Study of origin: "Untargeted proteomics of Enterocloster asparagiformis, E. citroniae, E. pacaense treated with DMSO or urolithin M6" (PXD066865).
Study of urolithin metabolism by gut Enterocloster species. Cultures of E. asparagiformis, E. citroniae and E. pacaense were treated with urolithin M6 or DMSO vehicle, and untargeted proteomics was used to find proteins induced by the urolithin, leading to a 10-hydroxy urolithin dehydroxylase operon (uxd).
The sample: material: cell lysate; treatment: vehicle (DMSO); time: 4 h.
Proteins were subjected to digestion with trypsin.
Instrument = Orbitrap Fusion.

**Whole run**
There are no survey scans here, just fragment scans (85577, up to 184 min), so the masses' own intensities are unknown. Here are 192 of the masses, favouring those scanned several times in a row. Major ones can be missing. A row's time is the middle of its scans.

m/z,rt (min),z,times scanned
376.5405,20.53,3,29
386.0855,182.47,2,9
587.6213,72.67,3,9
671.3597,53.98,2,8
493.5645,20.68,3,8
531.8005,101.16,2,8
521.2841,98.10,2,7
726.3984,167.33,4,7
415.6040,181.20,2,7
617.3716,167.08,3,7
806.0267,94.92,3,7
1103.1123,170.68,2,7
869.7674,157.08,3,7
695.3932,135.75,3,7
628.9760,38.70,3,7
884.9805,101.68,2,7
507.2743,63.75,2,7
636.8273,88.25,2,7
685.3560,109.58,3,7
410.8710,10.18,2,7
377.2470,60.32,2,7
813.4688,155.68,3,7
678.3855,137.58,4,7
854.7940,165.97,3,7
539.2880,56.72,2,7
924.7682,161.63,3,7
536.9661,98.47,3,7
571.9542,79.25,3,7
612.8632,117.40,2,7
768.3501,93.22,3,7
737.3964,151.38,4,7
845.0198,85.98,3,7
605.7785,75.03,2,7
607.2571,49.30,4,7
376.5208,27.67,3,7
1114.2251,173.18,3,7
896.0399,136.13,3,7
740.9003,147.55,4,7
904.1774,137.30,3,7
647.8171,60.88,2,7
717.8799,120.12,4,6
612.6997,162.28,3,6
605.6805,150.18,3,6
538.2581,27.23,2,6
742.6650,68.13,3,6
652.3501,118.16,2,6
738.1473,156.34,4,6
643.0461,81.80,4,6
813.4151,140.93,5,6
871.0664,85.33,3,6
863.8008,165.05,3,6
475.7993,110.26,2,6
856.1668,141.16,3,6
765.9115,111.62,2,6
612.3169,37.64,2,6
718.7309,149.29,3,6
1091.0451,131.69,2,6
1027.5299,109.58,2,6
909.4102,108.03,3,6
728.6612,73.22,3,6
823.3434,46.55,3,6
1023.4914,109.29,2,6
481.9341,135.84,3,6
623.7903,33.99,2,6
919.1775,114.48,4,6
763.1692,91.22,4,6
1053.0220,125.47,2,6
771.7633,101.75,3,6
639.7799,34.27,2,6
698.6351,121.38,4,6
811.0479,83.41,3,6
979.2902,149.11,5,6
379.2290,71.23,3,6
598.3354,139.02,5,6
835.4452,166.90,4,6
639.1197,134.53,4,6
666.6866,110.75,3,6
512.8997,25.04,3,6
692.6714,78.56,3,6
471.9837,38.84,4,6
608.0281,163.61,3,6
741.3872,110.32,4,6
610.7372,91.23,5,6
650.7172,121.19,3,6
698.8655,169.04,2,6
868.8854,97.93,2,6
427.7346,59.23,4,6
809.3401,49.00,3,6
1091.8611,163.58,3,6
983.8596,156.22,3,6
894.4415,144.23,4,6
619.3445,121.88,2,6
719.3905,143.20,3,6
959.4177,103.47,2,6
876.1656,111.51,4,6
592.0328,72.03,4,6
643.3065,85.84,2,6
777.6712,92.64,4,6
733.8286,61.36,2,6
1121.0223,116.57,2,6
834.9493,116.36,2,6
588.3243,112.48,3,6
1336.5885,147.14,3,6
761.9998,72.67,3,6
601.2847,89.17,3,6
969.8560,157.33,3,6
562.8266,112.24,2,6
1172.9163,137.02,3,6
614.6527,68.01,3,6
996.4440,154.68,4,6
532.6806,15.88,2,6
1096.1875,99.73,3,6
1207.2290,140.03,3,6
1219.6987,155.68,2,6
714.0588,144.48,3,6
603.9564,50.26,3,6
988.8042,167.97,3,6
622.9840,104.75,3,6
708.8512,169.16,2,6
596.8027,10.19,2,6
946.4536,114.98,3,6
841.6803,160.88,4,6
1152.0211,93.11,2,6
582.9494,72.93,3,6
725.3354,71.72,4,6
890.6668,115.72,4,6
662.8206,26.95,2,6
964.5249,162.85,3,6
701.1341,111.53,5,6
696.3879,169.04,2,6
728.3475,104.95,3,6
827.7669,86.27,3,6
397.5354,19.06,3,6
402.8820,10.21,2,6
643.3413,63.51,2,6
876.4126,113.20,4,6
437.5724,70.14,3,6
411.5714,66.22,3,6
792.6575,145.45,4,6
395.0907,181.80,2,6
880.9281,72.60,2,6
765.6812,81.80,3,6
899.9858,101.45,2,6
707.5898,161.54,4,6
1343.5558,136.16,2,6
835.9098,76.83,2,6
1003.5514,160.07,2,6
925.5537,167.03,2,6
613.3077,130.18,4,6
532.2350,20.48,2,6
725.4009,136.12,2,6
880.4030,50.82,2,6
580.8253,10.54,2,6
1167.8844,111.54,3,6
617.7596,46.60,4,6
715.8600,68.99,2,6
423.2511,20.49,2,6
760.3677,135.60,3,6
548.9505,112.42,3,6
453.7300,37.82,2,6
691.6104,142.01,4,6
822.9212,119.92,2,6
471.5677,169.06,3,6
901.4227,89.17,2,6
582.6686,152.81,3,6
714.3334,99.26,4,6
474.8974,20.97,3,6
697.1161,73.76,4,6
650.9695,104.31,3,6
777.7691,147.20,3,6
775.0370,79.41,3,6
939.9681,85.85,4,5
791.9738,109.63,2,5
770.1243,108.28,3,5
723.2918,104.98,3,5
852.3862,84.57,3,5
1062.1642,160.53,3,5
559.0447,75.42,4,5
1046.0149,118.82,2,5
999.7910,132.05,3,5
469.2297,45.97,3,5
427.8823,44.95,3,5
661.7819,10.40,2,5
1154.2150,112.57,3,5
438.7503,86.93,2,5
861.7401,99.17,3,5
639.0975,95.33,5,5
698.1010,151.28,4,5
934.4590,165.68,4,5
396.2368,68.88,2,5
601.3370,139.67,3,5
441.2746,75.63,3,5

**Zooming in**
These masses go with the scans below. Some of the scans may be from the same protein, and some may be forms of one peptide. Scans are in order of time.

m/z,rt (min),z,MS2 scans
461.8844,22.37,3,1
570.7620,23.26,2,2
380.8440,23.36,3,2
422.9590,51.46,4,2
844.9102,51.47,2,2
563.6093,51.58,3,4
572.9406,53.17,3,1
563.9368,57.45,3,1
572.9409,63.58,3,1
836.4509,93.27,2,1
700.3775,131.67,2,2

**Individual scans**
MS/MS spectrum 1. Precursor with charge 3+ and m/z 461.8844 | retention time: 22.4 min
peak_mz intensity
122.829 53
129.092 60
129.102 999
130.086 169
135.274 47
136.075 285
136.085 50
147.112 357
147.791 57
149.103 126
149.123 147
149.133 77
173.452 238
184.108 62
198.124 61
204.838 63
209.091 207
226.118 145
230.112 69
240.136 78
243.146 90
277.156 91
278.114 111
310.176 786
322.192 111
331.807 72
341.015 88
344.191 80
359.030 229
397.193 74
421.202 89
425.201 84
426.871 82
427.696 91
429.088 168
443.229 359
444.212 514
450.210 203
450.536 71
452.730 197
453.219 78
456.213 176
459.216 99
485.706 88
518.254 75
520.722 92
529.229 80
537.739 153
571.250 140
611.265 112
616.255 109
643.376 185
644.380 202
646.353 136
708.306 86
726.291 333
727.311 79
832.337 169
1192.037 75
Peaks accounted for:
147.112 → y1 +K
310.176 → y2 +Y
425.201 → y3 +D
611.265 → y5 +AD
726.291 → y6 +D
427.696 → y7^2 +K
520.722 → y9^2 +N(deam)A
571.250 → y10^2 +T
243.146 → b2 +NK
344.191 → b3 +T
459.216 → b4 +N(deam)
230.112 → b4^2
537.739 → b10^2
129.102 → y1-H2O
130.086 → y1-NH3
226.118 → b2-NH3
136.075 → Y immonium
Proposed peptides: {"NKTN(deam)AKDADDYK": "secure"}
Source protein: Cell wall-binding repeat protein (CLOSTASPAR_06705, C0DBP8, [Clostridium] asparagiforme)

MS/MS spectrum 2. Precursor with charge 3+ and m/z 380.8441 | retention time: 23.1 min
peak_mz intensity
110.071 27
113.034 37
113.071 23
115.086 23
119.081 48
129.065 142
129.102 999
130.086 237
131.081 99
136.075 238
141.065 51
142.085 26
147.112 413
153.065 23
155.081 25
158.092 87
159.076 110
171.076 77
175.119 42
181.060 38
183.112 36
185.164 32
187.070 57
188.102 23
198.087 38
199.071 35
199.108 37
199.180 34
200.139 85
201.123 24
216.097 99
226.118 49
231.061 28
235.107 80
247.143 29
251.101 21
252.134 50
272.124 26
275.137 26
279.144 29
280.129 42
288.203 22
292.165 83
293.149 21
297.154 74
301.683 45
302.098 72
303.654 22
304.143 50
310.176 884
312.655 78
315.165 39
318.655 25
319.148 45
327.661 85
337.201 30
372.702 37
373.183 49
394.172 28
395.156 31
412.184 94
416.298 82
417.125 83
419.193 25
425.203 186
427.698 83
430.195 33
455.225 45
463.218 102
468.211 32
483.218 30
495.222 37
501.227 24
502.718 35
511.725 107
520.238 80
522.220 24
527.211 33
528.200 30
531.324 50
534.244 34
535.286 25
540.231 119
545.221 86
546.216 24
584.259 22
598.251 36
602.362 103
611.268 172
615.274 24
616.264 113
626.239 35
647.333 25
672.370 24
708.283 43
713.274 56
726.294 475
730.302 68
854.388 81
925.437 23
Compared with scan 1, this peptide measures about 243.12 Da lighter. The peaks in common include that scan's y1, y2, y3, y5, y6 and y7^2. Moved by the same mass: that scan's b4 to 216.097 (b2 here).
Peaks accounted for:
147.112 → y1 +K
310.176 → y2 +Y
425.203 → y3 +D
540.231 → y4 +D
611.268 → y5 +A
726.294 → y6 +D
854.388 → y7 +K
427.698 → y7^2
463.218 → y8^2 +A
520.238 → y9^2 +N
216.097 → b2 +TN
129.102 → y1-H2O
130.086 → y1-NH3
292.165 → y2-H2O
293.149 → y2-NH3
522.220 → y4-H2O
708.283 → y6-H2O
511.725 → y9-NH3^2
198.087 → b2-H2O
199.071 → b2-NH3
188.102 → a2
159.076 → int(DA-CO)
187.070 → int(DA)
200.139 → int(AK)
231.061 → int(DD)
302.098 → int(DAD)
315.165 → int(AKD)
417.125 → int(DADD)
430.195 → int(KDAD)
136.075 → Y immonium
Proposed peptides: {"TNAKDADDYK": "secure"}
Source protein: Cell wall-binding repeat protein (CLOSTASPAR_06705, C0DBP8, [Clostridium] asparagiforme)

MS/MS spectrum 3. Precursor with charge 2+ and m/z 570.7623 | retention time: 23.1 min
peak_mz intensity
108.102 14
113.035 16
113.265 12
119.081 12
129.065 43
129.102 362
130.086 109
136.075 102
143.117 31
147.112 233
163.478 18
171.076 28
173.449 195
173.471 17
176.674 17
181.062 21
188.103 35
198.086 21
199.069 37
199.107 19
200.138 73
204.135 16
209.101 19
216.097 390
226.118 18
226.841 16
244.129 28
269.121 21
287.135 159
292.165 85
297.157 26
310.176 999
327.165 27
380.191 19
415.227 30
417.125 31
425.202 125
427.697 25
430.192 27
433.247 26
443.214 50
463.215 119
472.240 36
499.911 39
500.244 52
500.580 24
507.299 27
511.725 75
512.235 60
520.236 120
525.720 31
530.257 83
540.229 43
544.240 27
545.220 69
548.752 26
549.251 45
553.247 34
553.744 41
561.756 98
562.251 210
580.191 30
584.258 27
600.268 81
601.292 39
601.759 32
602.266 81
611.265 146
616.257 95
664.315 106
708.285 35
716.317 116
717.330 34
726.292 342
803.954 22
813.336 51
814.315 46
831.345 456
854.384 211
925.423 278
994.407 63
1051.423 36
Same neutral mass as scan 2, at another charge and at about the same time. The peaks in common include that scan's y3, y4, y5, y6, y7, y7^2, y8^2 and y9^2.
Peaks accounted for:
147.112 → y1 +K
310.176 → y2 +Y
425.202 → y3 +D
540.229 → y4 +D
611.265 → y5 +A
726.292 → y6 +D
854.384 → y7 +K
427.697 → y7^2
925.423 → y8 +A
463.215 → y8^2
520.236 → y9^2 +N
216.097 → b2 +TN
287.135 → b3 +A
415.227 → b4 +K
530.257 → b5 +D
601.292 → b6 +A
716.317 → b7 +D
831.345 → b8 +D
994.407 → b9 +Y
129.102 → y1-H2O
130.086 → y1-NH3
292.165 → y2-H2O
708.285 → y6-H2O
511.725 → y9-NH3^2
198.086 → b2-H2O
199.069 → b2-NH3
269.121 → b3-H2O
813.336 → b8-H2O
814.315 → b8-NH3
188.103 → a2
561.756 → p-H2O^2
562.251 → p-NH3^2
200.138 → int(AK)
244.129 → int(KD)
417.125 → int(DADD)
430.192 → int(KDAD)
136.075 → Y immonium
Proposed peptides: {"TNAKDADDYK": "secure"}
Source protein: Cell wall-binding repeat protein (CLOSTASPAR_06705, C0DBP8, [Clostridium] asparagiforme)

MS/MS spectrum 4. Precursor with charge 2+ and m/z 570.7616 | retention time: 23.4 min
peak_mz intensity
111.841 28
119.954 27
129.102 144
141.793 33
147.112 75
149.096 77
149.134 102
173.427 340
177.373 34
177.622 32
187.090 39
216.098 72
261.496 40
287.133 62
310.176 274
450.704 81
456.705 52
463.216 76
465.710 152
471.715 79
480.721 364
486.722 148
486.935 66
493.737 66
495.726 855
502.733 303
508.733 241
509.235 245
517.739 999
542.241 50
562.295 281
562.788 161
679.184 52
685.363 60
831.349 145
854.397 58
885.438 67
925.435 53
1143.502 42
Same precursor as scan 3 and at about the same time. Shared peaks include scan 3's b2, b3, b8, y1, y2, y7, y8 and y8^2.
Peaks accounted for:
147.112 → y1 +K
310.176 → y2 +Y
854.397 → y7
925.435 → y8 +A
463.216 → y8^2
216.098 → b2 +TN
287.133 → b3 +A
831.349 → b8
129.102 → y1-H2O
Proposed peptides: {"TNAKDADDYK": "probable"}
Source protein: Cell wall-binding repeat protein (CLOSTASPAR_06705, C0DBP8, [Clostridium] asparagiforme)

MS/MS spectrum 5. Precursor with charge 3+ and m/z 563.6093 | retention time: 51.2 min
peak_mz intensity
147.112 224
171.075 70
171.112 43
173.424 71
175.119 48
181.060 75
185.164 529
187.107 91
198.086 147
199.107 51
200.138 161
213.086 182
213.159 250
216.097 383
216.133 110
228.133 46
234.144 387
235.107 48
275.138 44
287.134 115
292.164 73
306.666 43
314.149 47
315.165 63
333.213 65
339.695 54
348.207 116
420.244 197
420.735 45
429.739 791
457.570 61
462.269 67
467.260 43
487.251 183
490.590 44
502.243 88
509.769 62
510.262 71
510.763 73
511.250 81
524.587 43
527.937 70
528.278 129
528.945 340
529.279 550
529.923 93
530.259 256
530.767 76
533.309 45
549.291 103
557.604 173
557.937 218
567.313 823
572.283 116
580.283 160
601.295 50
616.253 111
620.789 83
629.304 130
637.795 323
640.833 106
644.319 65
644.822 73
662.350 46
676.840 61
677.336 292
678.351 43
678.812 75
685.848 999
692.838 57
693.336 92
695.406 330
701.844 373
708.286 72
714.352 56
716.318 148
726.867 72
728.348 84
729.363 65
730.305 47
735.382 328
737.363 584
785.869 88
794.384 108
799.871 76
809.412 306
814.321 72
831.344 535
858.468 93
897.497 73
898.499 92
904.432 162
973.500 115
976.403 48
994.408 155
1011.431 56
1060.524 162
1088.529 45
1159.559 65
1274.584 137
Compared with scan 2, the neutral mass is about 548.30 Da heavier. The peaks in common include that scan's b2 and y1. Moved by the same mass: that scan's y2 to 858.468 (y7 here), y3 to 973.500 (y8 here), y4 to 1088.529 (y9 here), y5 to 1159.559 (y10 here), y6 to 1274.584 (y11 here).
Peaks accounted for:
147.112 → y1 +K
234.144 → y2 +S
333.213 → y3 +V
420.244 → y4 +S
567.313 → y5 +F
695.406 → y6 +K
348.207 → y6^2
858.468 → y7 +Y
429.739 → y7^2
973.500 → y8 +D
487.251 → y8^2
1088.529 → y9 +D
1159.559 → y10 +A
580.283 → y10^2
1274.584 → y11 +D
637.795 → y11^2
701.844 → y12^2 +K
737.363 → y13^2 +A
794.384 → y14^2 +N
529.923 → y14^3
216.097 → b2 +TN
287.134 → b3 +A
530.259 → b5 +KD
601.295 → b6 +A
716.318 → b7 +D
831.344 → b8 +D
994.408 → b9 +Y
216.133 → y2-H2O
339.695 → y6-NH3^2
420.735 → y7-H2O^2
692.838 → y12-H2O^2
693.336 → y12-NH3^2
785.869 → y14-NH3^2
198.086 → b2-H2O
814.321 → b8-NH3
976.403 → b9-H2O
557.604 → p-H2O^3
557.937 → p-NH3^3
187.107 → int(SV)
200.138 → int(AK)
235.107 → int(FS)
292.164 → int(YK)
315.165 → int(AKD)
462.269 → int(KFSV)
Proposed peptides: {"TNAKDADDYKFSVSK": "secure"}
Source protein: Cell wall-binding repeat protein (CLOSTASPAR_06705, C0DBP8, [Clostridium] asparagiforme)

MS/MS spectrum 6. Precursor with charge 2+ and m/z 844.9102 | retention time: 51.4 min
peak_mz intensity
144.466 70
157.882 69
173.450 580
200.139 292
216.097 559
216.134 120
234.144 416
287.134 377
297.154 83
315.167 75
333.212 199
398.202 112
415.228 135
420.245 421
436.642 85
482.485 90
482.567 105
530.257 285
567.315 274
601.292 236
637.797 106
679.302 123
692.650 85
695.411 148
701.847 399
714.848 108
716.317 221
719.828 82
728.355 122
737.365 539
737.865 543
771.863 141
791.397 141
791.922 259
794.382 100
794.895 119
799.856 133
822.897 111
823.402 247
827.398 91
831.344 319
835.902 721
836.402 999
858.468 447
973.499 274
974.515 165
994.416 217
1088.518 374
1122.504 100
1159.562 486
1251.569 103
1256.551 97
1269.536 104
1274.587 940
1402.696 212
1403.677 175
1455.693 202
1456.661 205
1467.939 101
The same neutral mass as scan 5, in a different charge state and at about the same time. Shared peaks include scan 5's y8, y9, y10, y11, y11^2, y12^2, y13^2 and y14^2.
Peaks accounted for:
234.144 → y2 +SK
333.212 → y3 +V
420.245 → y4 +S
567.315 → y5 +F
695.411 → y6 +K
858.468 → y7 +Y
973.499 → y8 +D
1088.518 → y9 +D
1159.562 → y10 +A
1274.587 → y11 +D
637.797 → y11^2
1402.696 → y12 +K
701.847 → y12^2
737.365 → y13^2 +A
794.382 → y14^2 +N
216.097 → b2 +TN
287.134 → b3 +A
415.228 → b4 +K
530.257 → b5 +D
601.292 → b6 +A
716.317 → b7 +D
831.344 → b8 +D
994.416 → b9 +Y
1122.504 → b10 +K
1455.693 → b13 +FSV
771.863 → b14^2 +S
216.134 → y2-H2O
398.202 → b4-NH3
1251.569 → b11-H2O
719.828 → b13-NH3^2
835.902 → p-H2O^2
836.402 → p-NH3^2
200.139 → int(AK)
315.167 → int(AKD)
737.865 → y13^2 13C
Proposed peptides: {"TNAKDADDYKFSVSK": "secure"}
Source protein: Cell wall-binding repeat protein (CLOSTASPAR_06705, C0DBP8, [Clostridium] asparagiforme)

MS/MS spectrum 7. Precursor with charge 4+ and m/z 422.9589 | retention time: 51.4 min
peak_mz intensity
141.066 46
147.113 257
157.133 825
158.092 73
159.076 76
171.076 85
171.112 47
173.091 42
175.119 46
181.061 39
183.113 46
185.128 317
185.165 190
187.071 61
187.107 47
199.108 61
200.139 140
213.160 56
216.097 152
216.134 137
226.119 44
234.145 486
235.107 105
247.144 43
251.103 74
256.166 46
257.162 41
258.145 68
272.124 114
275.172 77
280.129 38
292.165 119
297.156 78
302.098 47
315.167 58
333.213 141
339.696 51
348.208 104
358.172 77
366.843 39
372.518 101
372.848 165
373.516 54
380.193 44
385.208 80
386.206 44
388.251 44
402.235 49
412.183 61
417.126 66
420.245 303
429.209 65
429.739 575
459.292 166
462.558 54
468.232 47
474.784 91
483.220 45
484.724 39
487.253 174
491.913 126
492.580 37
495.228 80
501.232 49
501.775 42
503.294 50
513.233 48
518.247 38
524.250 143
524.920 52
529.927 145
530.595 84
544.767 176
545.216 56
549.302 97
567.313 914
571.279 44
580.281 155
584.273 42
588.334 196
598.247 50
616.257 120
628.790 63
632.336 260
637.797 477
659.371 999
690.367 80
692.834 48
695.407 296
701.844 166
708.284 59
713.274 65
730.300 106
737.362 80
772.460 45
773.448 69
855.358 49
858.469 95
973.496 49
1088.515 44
Same neutral mass as scan 5, in a different charge state and at about the same time. Shared peaks include scan 5's y8, y8^2, y9, y10^2, y11^2, y12^2, y13^2 and y14^3.
Peaks accounted for:
147.113 → y1 +K
234.145 → y2 +S
333.213 → y3 +V
420.245 → y4 +S
567.313 → y5 +F
695.407 → y6 +K
348.208 → y6^2
858.469 → y7 +Y
429.739 → y7^2
973.496 → y8 +D
487.253 → y8^2
1088.515 → y9 +D
544.767 → y9^2
580.281 → y10^2 +A
637.797 → y11^2 +D
701.844 → y12^2 +K
468.232 → y12^3
737.362 → y13^2 +A
491.913 → y13^3
529.927 → y14^3 +N
216.097 → b2 +TN
216.134 → y2-H2O
402.235 → y4-H2O
549.302 → y5-H2O
339.696 → y6-NH3^2
571.279 → y10-H2O^2
628.790 → y11-H2O^2
692.834 → y12-H2O^2
513.233 → b5-NH3
159.076 → int(DA-CO)
187.071 → int(DA)
187.107 → int(SV)
200.139 → int(AK)
235.107 → int(FS)
292.165 → int(YK)
302.098 → int(DAD)
315.167 → int(AKD)
386.206 → int(AKDA)
417.126 → int(DADD)
429.209 → int(NAKD)
Proposed peptides: {"TNAKDADDYKFSVSK": "secure"}
Source protein: Cell wall-binding repeat protein (CLOSTASPAR_06705, C0DBP8, [Clostridium] asparagiforme)
Looks chimeric with: ALAEALQK (2+, m/z 422.25): b2 185.128, b3 256.166, y2 275.172, b4 385.208, y4 459.292, y5 588.334, y6 659.371, y7 772.460

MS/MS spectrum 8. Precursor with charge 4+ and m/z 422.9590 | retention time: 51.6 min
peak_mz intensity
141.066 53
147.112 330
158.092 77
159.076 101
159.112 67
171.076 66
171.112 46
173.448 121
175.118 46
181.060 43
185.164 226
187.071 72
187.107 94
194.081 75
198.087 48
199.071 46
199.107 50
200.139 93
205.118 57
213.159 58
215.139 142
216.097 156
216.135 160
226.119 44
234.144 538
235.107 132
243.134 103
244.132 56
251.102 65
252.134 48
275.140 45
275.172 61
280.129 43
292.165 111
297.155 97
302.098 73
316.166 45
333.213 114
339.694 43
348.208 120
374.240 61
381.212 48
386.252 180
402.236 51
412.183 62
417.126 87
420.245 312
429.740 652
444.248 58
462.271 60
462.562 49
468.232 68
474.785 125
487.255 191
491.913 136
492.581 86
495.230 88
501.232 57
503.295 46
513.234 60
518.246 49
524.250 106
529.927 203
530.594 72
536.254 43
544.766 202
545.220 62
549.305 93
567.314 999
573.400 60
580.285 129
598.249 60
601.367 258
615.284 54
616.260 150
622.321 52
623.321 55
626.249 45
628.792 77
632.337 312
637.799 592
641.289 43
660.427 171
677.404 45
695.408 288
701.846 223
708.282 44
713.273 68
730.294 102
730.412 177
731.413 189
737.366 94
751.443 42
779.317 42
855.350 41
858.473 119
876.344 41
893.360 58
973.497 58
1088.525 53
The same precursor as scan 7 and at about the same time. The peaks in common include scan 7's y9^2, y10^2, y11^2, y12^2, y12^3, y13^2, y13^3 and y14^3.
Peaks accounted for:
147.112 → y1 +K
234.144 → y2 +S
333.213 → y3 +V
420.245 → y4 +S
567.314 → y5 +F
695.408 → y6 +K
348.208 → y6^2
858.473 → y7 +Y
429.740 → y7^2
973.497 → y8 +D
487.255 → y8^2
1088.525 → y9 +D
544.766 → y9^2
580.285 → y10^2 +A
637.799 → y11^2 +D
701.846 → y12^2 +K
468.232 → y12^3
737.366 → y13^2 +A
491.913 → y13^3
529.927 → y14^3 +N
216.097 → b2 +TN
216.135 → y2-H2O
402.236 → y4-H2O
549.305 → y5-H2O
677.404 → y6-H2O
339.694 → y6-NH3^2
536.254 → y9-NH3^2
628.792 → y11-H2O^2
198.087 → b2-H2O
199.071 → b2-NH3
513.234 → b5-NH3
159.076 → int(DA-CO)
159.112 → int(SV-CO)
187.071 → int(DA)
187.107 → int(SV)
200.139 → int(AK)
235.107 → int(FS)
292.165 → int(YK)
302.098 → int(DAD)
417.126 → int(DADD)
462.271 → int(KFSV)
Proposed peptides: {"TNAKDADDYKFSVSK": "secure"}
Source protein: Cell wall-binding repeat protein (CLOSTASPAR_06705, C0DBP8, [Clostridium] asparagiforme)

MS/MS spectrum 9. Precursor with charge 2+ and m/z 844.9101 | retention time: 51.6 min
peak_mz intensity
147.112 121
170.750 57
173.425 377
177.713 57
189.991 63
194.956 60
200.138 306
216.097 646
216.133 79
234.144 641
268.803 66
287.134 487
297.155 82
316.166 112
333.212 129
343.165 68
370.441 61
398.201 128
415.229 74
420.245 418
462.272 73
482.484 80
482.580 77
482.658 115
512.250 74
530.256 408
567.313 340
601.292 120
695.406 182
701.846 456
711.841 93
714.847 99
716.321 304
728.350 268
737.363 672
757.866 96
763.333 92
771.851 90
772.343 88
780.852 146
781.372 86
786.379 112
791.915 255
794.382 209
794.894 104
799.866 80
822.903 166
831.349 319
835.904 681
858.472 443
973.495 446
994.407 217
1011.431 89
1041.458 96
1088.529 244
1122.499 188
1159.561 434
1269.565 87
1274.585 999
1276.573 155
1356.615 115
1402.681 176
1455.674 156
Same precursor as scan 6 and at about the same time. The peaks in common include that scan's y8, y9, y10, y11, y12, y12^2, y13^2 and y14^2.
Peaks accounted for:
147.112 → y1 +K
234.144 → y2 +S
333.212 → y3 +V
420.245 → y4 +S
567.313 → y5 +F
695.406 → y6 +K
858.472 → y7 +Y
973.495 → y8 +D
1088.529 → y9 +D
1159.561 → y10 +A
1274.585 → y11 +D
1402.681 → y12 +K
701.846 → y12^2
737.363 → y13^2 +A
794.382 → y14^2 +N
216.097 → b2 +TN
287.134 → b3 +A
415.229 → b4 +K
530.256 → b5 +D
601.292 → b6 +A
716.321 → b7 +D
831.349 → b8 +D
994.407 → b9 +Y
1122.499 → b10 +K
1269.565 → b11 +F
1356.615 → b12 +S
1455.674 → b13 +V
771.851 → b14^2 +S
216.133 → y2-H2O
398.201 → b4-NH3
512.250 → b5-H2O
763.333 → b14-NH3^2
835.904 → p-H2O^2
200.138 → int(AK)
462.272 → int(KFSV)
Proposed peptides: {"TNAKDADDYKFSVSK": "secure"}
Source protein: Cell wall-binding repeat protein (CLOSTASPAR_06705, C0DBP8, [Clostridium] asparagiforme)

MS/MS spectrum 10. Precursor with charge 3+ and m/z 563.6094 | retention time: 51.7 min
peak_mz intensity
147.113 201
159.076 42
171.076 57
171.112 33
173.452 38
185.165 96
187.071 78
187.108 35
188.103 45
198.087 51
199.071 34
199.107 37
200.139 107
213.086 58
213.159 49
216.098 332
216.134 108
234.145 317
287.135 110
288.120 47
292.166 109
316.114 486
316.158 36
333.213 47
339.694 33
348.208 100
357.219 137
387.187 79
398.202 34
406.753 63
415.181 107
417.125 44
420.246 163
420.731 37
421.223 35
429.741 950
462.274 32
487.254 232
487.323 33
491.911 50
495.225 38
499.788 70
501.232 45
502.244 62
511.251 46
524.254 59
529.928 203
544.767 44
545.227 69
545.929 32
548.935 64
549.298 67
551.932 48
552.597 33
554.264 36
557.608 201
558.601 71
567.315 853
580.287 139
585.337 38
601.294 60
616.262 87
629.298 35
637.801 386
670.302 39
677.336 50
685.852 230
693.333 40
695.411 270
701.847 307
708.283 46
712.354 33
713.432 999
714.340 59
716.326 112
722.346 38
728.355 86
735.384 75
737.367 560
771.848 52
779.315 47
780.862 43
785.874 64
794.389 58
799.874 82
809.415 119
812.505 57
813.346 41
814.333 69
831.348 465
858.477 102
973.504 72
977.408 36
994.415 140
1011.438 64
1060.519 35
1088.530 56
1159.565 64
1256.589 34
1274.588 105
The same neutral mass as scan 7, at another charge and at about the same time. Recurring here: that scan's y9, y9^2, y10^2, y11^2, y12^2, y13^2, y13^3 and y14^3.
Peaks accounted for:
147.113 → y1 +K
234.145 → y2 +S
333.213 → y3 +V
420.246 → y4 +S
567.315 → y5 +F
695.411 → y6 +K
348.208 → y6^2
858.477 → y7 +Y
429.741 → y7^2
973.504 → y8 +D
487.254 → y8^2
1088.530 → y9 +D
544.767 → y9^2
1159.565 → y10 +A
580.287 → y10^2
1274.588 → y11 +D
637.801 → y11^2
701.847 → y12^2 +K
737.367 → y13^2 +A
491.911 → y13^3
794.389 → y14^2 +N
529.928 → y14^3
216.098 → b2 +TN
287.135 → b3 +A
601.294 → b6 +KDA
716.326 → b7 +D
831.348 → b8 +D
994.415 → b9 +Y
216.134 → y2-H2O
549.298 → y5-H2O
339.694 → y6-NH3^2
420.731 → y7-H2O^2
421.223 → y7-NH3^2
1256.589 → y11-H2O
693.333 → y12-NH3^2
785.874 → y14-NH3^2
198.087 → b2-H2O
199.071 → b2-NH3
398.202 → b4-NH3
813.346 → b8-H2O
814.333 → b8-NH3
670.302 → b12-NH3^2
188.103 → a2
557.608 → p-H2O^3
159.076 → int(DA-CO)
187.071 → int(DA)
187.108 → int(SV)
200.139 → int(AK)
292.166 → int(YK)
417.125 → int(DADD)
462.274 → int(KFSV)
554.264 → int(DYKF)
Proposed peptides: {"TNAKDADDYKFSVSK": "secure"}
Source protein: Cell wall-binding repeat protein (CLOSTASPAR_06705, C0DBP8, [Clostridium] asparagiforme)

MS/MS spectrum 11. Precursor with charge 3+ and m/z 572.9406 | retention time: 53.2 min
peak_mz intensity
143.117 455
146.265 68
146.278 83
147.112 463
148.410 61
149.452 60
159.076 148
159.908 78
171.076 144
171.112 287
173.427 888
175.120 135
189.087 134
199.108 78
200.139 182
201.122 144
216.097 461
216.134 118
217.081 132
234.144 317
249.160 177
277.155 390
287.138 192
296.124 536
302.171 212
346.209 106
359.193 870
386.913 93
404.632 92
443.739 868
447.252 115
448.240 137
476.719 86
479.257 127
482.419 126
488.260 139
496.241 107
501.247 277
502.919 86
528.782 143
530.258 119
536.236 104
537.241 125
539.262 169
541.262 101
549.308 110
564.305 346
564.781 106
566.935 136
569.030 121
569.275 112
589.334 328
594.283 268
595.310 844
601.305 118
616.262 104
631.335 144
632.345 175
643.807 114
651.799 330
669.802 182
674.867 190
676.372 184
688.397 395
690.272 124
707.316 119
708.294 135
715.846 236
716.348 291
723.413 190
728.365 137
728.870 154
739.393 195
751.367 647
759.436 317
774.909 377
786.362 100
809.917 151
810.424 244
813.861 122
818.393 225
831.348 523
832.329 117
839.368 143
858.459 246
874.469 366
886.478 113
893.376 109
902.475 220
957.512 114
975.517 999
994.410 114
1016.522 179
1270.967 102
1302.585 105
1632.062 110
Against scan 8, this peptide measures about 27.99 Da heavier. The peaks in common include that scan's b2, y1 and y2. Shifted by that mass, divided by the ion's charge: that scan's y4 to 448.240, y5 to 595.310, y6 to 723.413, y7 to 886.478, y7^2 to 443.739.
Peaks accounted for:
147.112 → y1 +K
234.144 → y2 +S
448.240 → y4 +S(fo)V
595.310 → y5 +F
723.413 → y6 +K
886.478 → y7 +Y
443.739 → y7^2
501.247 → y8^2 +D
594.283 → y10^2 +AD
1302.585 → y11 +D
651.799 → y11^2
715.846 → y12^2 +K
751.367 → y13^2 +A
539.262 → y14^3 +N
216.097 → b2 +TN
287.138 → b3 +A
530.258 → b5 +KD
601.305 → b6 +A
831.348 → b8 +DD
994.410 → b9 +Y
216.134 → y2-H2O
707.316 → y12-NH3^2
566.935 → p-H2O^3
716.348 → y12^2 13C
Proposed peptides: {"TNAKDADDYKFS(fo)VSK": "probable"}
Source protein: Cell wall-binding repeat protein (CLOSTASPAR_06705, C0DBP8, [Clostridium] asparagiforme)

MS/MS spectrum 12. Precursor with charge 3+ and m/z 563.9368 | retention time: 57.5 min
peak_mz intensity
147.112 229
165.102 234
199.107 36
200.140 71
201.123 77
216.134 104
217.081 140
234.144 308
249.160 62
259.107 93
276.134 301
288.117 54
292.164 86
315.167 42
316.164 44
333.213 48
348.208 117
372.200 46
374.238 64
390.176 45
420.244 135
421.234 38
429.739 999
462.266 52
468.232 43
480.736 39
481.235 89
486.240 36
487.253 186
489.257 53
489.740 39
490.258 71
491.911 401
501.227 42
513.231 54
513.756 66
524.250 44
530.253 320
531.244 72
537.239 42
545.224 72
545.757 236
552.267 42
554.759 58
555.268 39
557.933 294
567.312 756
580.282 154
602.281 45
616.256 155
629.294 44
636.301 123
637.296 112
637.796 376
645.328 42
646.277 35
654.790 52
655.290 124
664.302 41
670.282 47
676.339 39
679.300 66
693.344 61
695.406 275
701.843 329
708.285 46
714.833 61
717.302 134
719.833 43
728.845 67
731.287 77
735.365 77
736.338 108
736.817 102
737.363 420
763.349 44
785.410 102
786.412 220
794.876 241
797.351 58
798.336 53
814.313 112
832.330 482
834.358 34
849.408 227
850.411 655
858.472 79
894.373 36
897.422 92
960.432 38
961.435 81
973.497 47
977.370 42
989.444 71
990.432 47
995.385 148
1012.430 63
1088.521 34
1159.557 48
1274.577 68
Against scan 8, this peptide measures about 0.98 Da heavier. Shared peaks include scan 8's y8^2, y9, y10^2, y11^2, y12^2, y12^3, y13^2 and y13^3. Shifted by that mass, divided by the ion's charge: that scan's b2 to 217.081, y14^3 to 530.253.
Peaks accounted for:
147.112 → y1 +K
234.144 → y2 +S
333.213 → y3 +V
420.244 → y4 +S
567.312 → y5 +F
695.406 → y6 +K
348.208 → y6^2
858.472 → y7 +Y
429.739 → y7^2
973.497 → y8 +D
487.253 → y8^2
1088.521 → y9 +D
1159.557 → y10 +A
580.282 → y10^2
1274.577 → y11 +D
637.796 → y11^2
701.843 → y12^2 +K
468.232 → y12^3
737.363 → y13^2 +A
491.911 → y13^3
794.876 → y14^2 +N(deam)
530.253 → y14^3
217.081 → b2 +TN(deam)
288.117 → b3 +A
531.244 → b5 +KD
602.281 → b6 +A
717.302 → b7 +D
832.330 → b8 +D
995.385 → b9 +Y
679.300 → b12^2 +KFS
216.134 → y2-H2O
513.231 → b5-H2O
814.313 → b8-H2O
719.833 → b13-H2O^2
763.349 → b14-H2O^2
557.933 → p-H2O^3
200.140 → int(AK)
292.164 → int(YK)
315.167 → int(N(deam)AK)
462.266 → int(KFSV)
Proposed peptides: {"TN(deam)AKDADDYKFSVSK": "secure"}
Source protein: Cell wall-binding repeat protein (CLOSTASPAR_06705, C0DBP8, [Clostridium] asparagiforme)

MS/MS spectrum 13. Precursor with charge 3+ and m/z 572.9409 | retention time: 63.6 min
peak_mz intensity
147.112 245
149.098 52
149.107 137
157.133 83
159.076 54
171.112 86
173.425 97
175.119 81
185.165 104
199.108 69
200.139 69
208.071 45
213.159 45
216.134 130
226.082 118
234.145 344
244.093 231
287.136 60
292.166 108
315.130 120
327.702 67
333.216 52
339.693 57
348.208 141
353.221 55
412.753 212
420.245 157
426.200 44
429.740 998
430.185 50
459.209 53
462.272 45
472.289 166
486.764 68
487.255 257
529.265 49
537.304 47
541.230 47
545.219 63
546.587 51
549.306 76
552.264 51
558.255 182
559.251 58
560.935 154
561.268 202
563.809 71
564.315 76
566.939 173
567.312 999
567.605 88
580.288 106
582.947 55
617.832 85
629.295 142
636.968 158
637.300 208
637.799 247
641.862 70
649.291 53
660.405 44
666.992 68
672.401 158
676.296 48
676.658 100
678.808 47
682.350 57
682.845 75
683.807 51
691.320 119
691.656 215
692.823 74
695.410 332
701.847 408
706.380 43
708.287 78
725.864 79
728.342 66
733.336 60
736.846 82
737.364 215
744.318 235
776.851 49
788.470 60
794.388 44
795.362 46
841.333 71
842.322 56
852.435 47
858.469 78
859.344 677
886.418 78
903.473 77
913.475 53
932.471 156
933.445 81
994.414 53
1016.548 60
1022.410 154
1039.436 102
Compared with scan 8, the neutral mass is about 27.99 Da heavier. Recurring here: that scan's y6^2, y7, y7^2, y8^2, y10^2, y11^2, y12^2 and y13^2. Moved by the same mass: scan 8's b2 to 244.093.
Peaks accounted for:
147.112 → y1 +K
234.145 → y2 +S
333.216 → y3 +V
420.245 → y4 +S
567.312 → y5 +F
695.410 → y6 +K
348.208 → y6^2
858.469 → y7 +Y
429.740 → y7^2
487.255 → y8^2 +D
580.288 → y10^2 +AD
637.799 → y11^2 +D
701.847 → y12^2 +K
737.364 → y13^2 +A
794.388 → y14^2 +N
244.093 → b2 +(fo)-TN
315.130 → b3 +A
558.255 → b5 +KD
629.295 → b6 +A
744.318 → b7 +D
859.344 → b8 +D
1022.410 → b9 +Y
649.291 → b11^2 +KF
216.134 → y2-H2O
549.306 → y5-H2O
339.693 → y6-NH3^2
226.082 → b2-H2O
426.200 → b4-NH3
541.230 → b5-NH3
841.333 → b8-H2O
842.322 → b8-NH3
683.807 → b12-H2O^2
733.336 → b13-H2O^2
776.851 → b14-H2O^2
287.136 → a3
994.414 → a9
566.939 → p-H2O^3
200.139 → int(AK)
292.166 → int(YK)
462.272 → int(KFSV)
Proposed peptides: {"(fo)-TNAKDADDYKFSVSK": "favoured", "T(fo)NAKDADDYKFSVSK": "outside chance"}
The peaks do not settle the modification site.
Source protein: Cell wall-binding repeat protein (CLOSTASPAR_06705, C0DBP8, [Clostridium] asparagiforme)

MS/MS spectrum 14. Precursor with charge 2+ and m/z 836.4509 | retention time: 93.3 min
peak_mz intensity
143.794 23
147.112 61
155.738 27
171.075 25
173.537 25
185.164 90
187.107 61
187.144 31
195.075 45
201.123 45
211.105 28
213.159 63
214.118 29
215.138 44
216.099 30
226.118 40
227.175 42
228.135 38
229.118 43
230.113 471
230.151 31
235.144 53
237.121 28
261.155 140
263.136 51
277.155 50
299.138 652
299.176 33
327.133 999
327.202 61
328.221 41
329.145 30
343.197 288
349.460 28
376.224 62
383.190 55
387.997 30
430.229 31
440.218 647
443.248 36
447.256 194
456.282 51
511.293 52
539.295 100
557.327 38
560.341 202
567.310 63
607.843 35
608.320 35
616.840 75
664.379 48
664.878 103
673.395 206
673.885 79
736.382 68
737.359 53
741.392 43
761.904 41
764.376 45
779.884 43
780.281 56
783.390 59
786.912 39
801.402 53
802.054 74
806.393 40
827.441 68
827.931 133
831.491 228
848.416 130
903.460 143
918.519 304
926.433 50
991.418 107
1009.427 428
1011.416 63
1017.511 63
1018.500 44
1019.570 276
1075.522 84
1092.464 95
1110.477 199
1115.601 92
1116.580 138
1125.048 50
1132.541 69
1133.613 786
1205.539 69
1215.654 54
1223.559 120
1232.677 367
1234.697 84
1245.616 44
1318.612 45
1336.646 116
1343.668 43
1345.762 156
Peaks accounted for:
147.112 → y1 +K
261.155 → y2 +N
447.256 → y3 +K(cm)
560.341 → y4 +L
831.491 → y7 +GTI
918.519 → y8 +S
1019.570 → y9 +T
1133.613 → y10 +N
567.310 → y10^2
1232.677 → y11 +V
616.840 → y11^2
1345.762 → y12 +L
673.395 → y12^2
327.133 → b2 +YY
440.218 → b3 +L
430.229 → y3-NH3
1115.601 → y10-H2O
1116.580 → y10-NH3
1215.654 → y11-NH3
607.843 → y11-H2O^2
664.379 → y12-H2O^2
664.878 → y12-NH3^2
299.138 → a2
827.441 → p-H2O^2
827.931 → p-NH3^2
185.164 → int(LV-CO)
187.144 → int(TI-CO)
213.159 → int(LV)
214.118 → int(VN)
215.138 → int(TI)
216.099 → int(NT)
227.175 → int(IL)
277.155 → int(YL)
327.202 → int(LVN)
328.221 → int(TIL)
376.224 → int(YLV)
Proposed peptides: {"YYLVNTSGTILK(cm)NK": "favoured"}
Source protein: Cell wall-binding repeat protein (CLOSTASPAR_06705, C0DBP8, [Clostridium] asparagiforme), if the peptide is right

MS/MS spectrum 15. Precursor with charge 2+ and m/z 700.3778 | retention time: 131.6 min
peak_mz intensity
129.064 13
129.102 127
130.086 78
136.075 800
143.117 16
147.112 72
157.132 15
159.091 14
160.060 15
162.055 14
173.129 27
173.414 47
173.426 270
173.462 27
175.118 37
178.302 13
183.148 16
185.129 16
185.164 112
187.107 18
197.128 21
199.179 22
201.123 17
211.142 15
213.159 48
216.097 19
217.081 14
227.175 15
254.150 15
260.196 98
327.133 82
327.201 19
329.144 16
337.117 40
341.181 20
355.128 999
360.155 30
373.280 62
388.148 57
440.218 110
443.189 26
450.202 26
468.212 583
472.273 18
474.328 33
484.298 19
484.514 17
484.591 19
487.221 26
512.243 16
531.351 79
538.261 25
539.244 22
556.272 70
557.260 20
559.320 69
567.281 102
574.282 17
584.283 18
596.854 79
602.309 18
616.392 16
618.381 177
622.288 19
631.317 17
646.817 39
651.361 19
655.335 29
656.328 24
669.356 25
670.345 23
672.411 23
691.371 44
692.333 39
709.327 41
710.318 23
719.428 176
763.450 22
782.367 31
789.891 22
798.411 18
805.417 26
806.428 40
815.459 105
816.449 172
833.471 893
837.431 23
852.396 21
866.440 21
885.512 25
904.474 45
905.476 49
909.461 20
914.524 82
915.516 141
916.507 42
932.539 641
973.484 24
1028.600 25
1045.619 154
Peaks accounted for:
147.112 → y1 +K
260.196 → y2 +L
373.280 → y3 +I
474.328 → y4 +T
531.351 → y5 +G
618.381 → y6 +S
719.428 → y7 +T
833.471 → y8 +N
932.539 → y9 +V
1045.619 → y10 +L
355.128 → b2 +(fo)-YY
468.212 → b3 +L
567.281 → b4 +V
782.367 → b6 +NT
129.102 → y1-H2O
130.086 → y1-NH3
815.459 → y8-H2O
816.449 → y8-NH3
914.524 → y9-H2O
915.516 → y9-NH3
1028.600 → y10-NH3
337.117 → b2-H2O
450.202 → b3-H2O
327.133 → a2
440.218 → a3
691.371 → p-H2O^2
185.164 → int(LV-CO)
199.179 → int(IL-CO)
213.159 → int(LV)
216.097 → int(NT)
227.175 → int(IL)
327.201 → int(LVN)
136.075 → Y immonium
Proposed peptides: {"(fo)-YYLVNTSGTILK": "probable"}
Source protein: Cell wall-binding repeat protein (CLOSTASPAR_06705, C0DBP8, [Clostridium] asparagiforme)

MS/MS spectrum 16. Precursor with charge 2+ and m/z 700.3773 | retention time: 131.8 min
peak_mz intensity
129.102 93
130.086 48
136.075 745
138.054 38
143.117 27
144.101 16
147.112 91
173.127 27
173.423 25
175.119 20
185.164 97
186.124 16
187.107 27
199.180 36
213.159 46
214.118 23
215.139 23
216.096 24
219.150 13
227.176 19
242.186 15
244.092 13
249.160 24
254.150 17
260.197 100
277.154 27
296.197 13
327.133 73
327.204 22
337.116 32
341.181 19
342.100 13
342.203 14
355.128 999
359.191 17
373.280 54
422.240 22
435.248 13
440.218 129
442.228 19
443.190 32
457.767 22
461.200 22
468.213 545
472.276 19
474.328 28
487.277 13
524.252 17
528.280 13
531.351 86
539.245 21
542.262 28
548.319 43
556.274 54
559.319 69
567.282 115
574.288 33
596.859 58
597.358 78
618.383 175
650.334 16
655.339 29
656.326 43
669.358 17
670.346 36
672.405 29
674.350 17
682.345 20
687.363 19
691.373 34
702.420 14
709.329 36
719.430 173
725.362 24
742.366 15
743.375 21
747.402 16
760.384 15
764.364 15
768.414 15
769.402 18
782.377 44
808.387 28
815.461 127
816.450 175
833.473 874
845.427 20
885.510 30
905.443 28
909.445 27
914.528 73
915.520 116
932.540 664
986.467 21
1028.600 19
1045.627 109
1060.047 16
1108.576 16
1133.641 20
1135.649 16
The same precursor as scan 15 and at about the same time. Recurring here: scan 15's y3, y4, y5, y6, y7, y8, y9 and y10.
Peaks accounted for:
147.112 → y1 +K
260.197 → y2 +L
373.280 → y3 +I
474.328 → y4 +T
531.351 → y5 +G
618.383 → y6 +S
719.430 → y7 +T
833.473 → y8 +N
932.540 → y9 +V
1045.627 → y10 +L
355.128 → b2 +(fo)-YY
468.213 → b3 +L
567.282 → b4 +V
782.377 → b6 +NT
129.102 → y1-H2O
130.086 → y1-NH3
242.186 → y2-H2O
815.461 → y8-H2O
816.450 → y8-NH3
914.528 → y9-H2O
915.520 → y9-NH3
457.767 → y9-H2O^2
1028.600 → y10-NH3
337.116 → b2-H2O
764.364 → b6-H2O
327.133 → a2
440.218 → a3
691.373 → p-H2O^2
185.164 → int(LV-CO)
186.124 → int(VN-CO)
199.180 → int(IL-CO)
213.159 → int(LV)
214.118 → int(VN)
215.139 → int(TI)
216.096 → int(NT)
227.176 → int(IL)
249.160 → int(YL-CO)
277.154 → int(YL)
327.204 → int(LVN)
359.191 → int(SGTI)
136.075 → Y immonium
Proposed peptides: {"(fo)-YYLVNTSGTILK": "probable"}
Source protein: Cell wall-binding repeat protein (CLOSTASPAR_06705, C0DBP8, [Clostridium] asparagiforme)

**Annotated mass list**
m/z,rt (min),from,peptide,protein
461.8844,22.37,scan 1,NKTN(deam)AKDADDYK,Cell wall-binding repeat protein (C0DBP8)
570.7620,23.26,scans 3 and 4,TNAKDADDYK,Cell wall-binding repeat protein (C0DBP8)
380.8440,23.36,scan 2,TNAKDADDYK,Cell wall-binding repeat protein (C0DBP8)
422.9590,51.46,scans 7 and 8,TNAKDADDYKFSVSK,Cell wall-binding repeat protein (C0DBP8)
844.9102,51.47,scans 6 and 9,TNAKDADDYKFSVSK,Cell wall-binding repeat protein (C0DBP8)
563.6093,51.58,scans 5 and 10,TNAKDADDYKFSVSK,Cell wall-binding repeat protein (C0DBP8)
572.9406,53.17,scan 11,TNAKDADDYKFS(fo)VSK,Cell wall-binding repeat protein (C0DBP8)
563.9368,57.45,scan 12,TN(deam)AKDADDYKFSVSK,Cell wall-binding repeat protein (C0DBP8)
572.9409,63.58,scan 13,(fo)-TNAKDADDYKFSVSK (site uncertain),Cell wall-binding repeat protein (C0DBP8)
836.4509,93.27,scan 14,YYLVNTSGTILK(cm)NK (uncertain),"Cell wall-binding repeat protein (C0DBP8), if the peptide is right"
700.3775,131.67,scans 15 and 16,(fo)-YYLVNTSGTILK,Cell wall-binding repeat protein (C0DBP8)

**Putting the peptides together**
- Scans 1, 2, 3, 4, 5, 6, 7, 8, 9, 10, 11, 12, 13, 15 and 16: 4 peptides of Cell wall-binding repeat protein (CLOSTASPAR_06705, C0DBP8, [Clostridium] asparagiforme). These scans cover residues 463-491 of its 501 residues. Scan 14 may belong here too.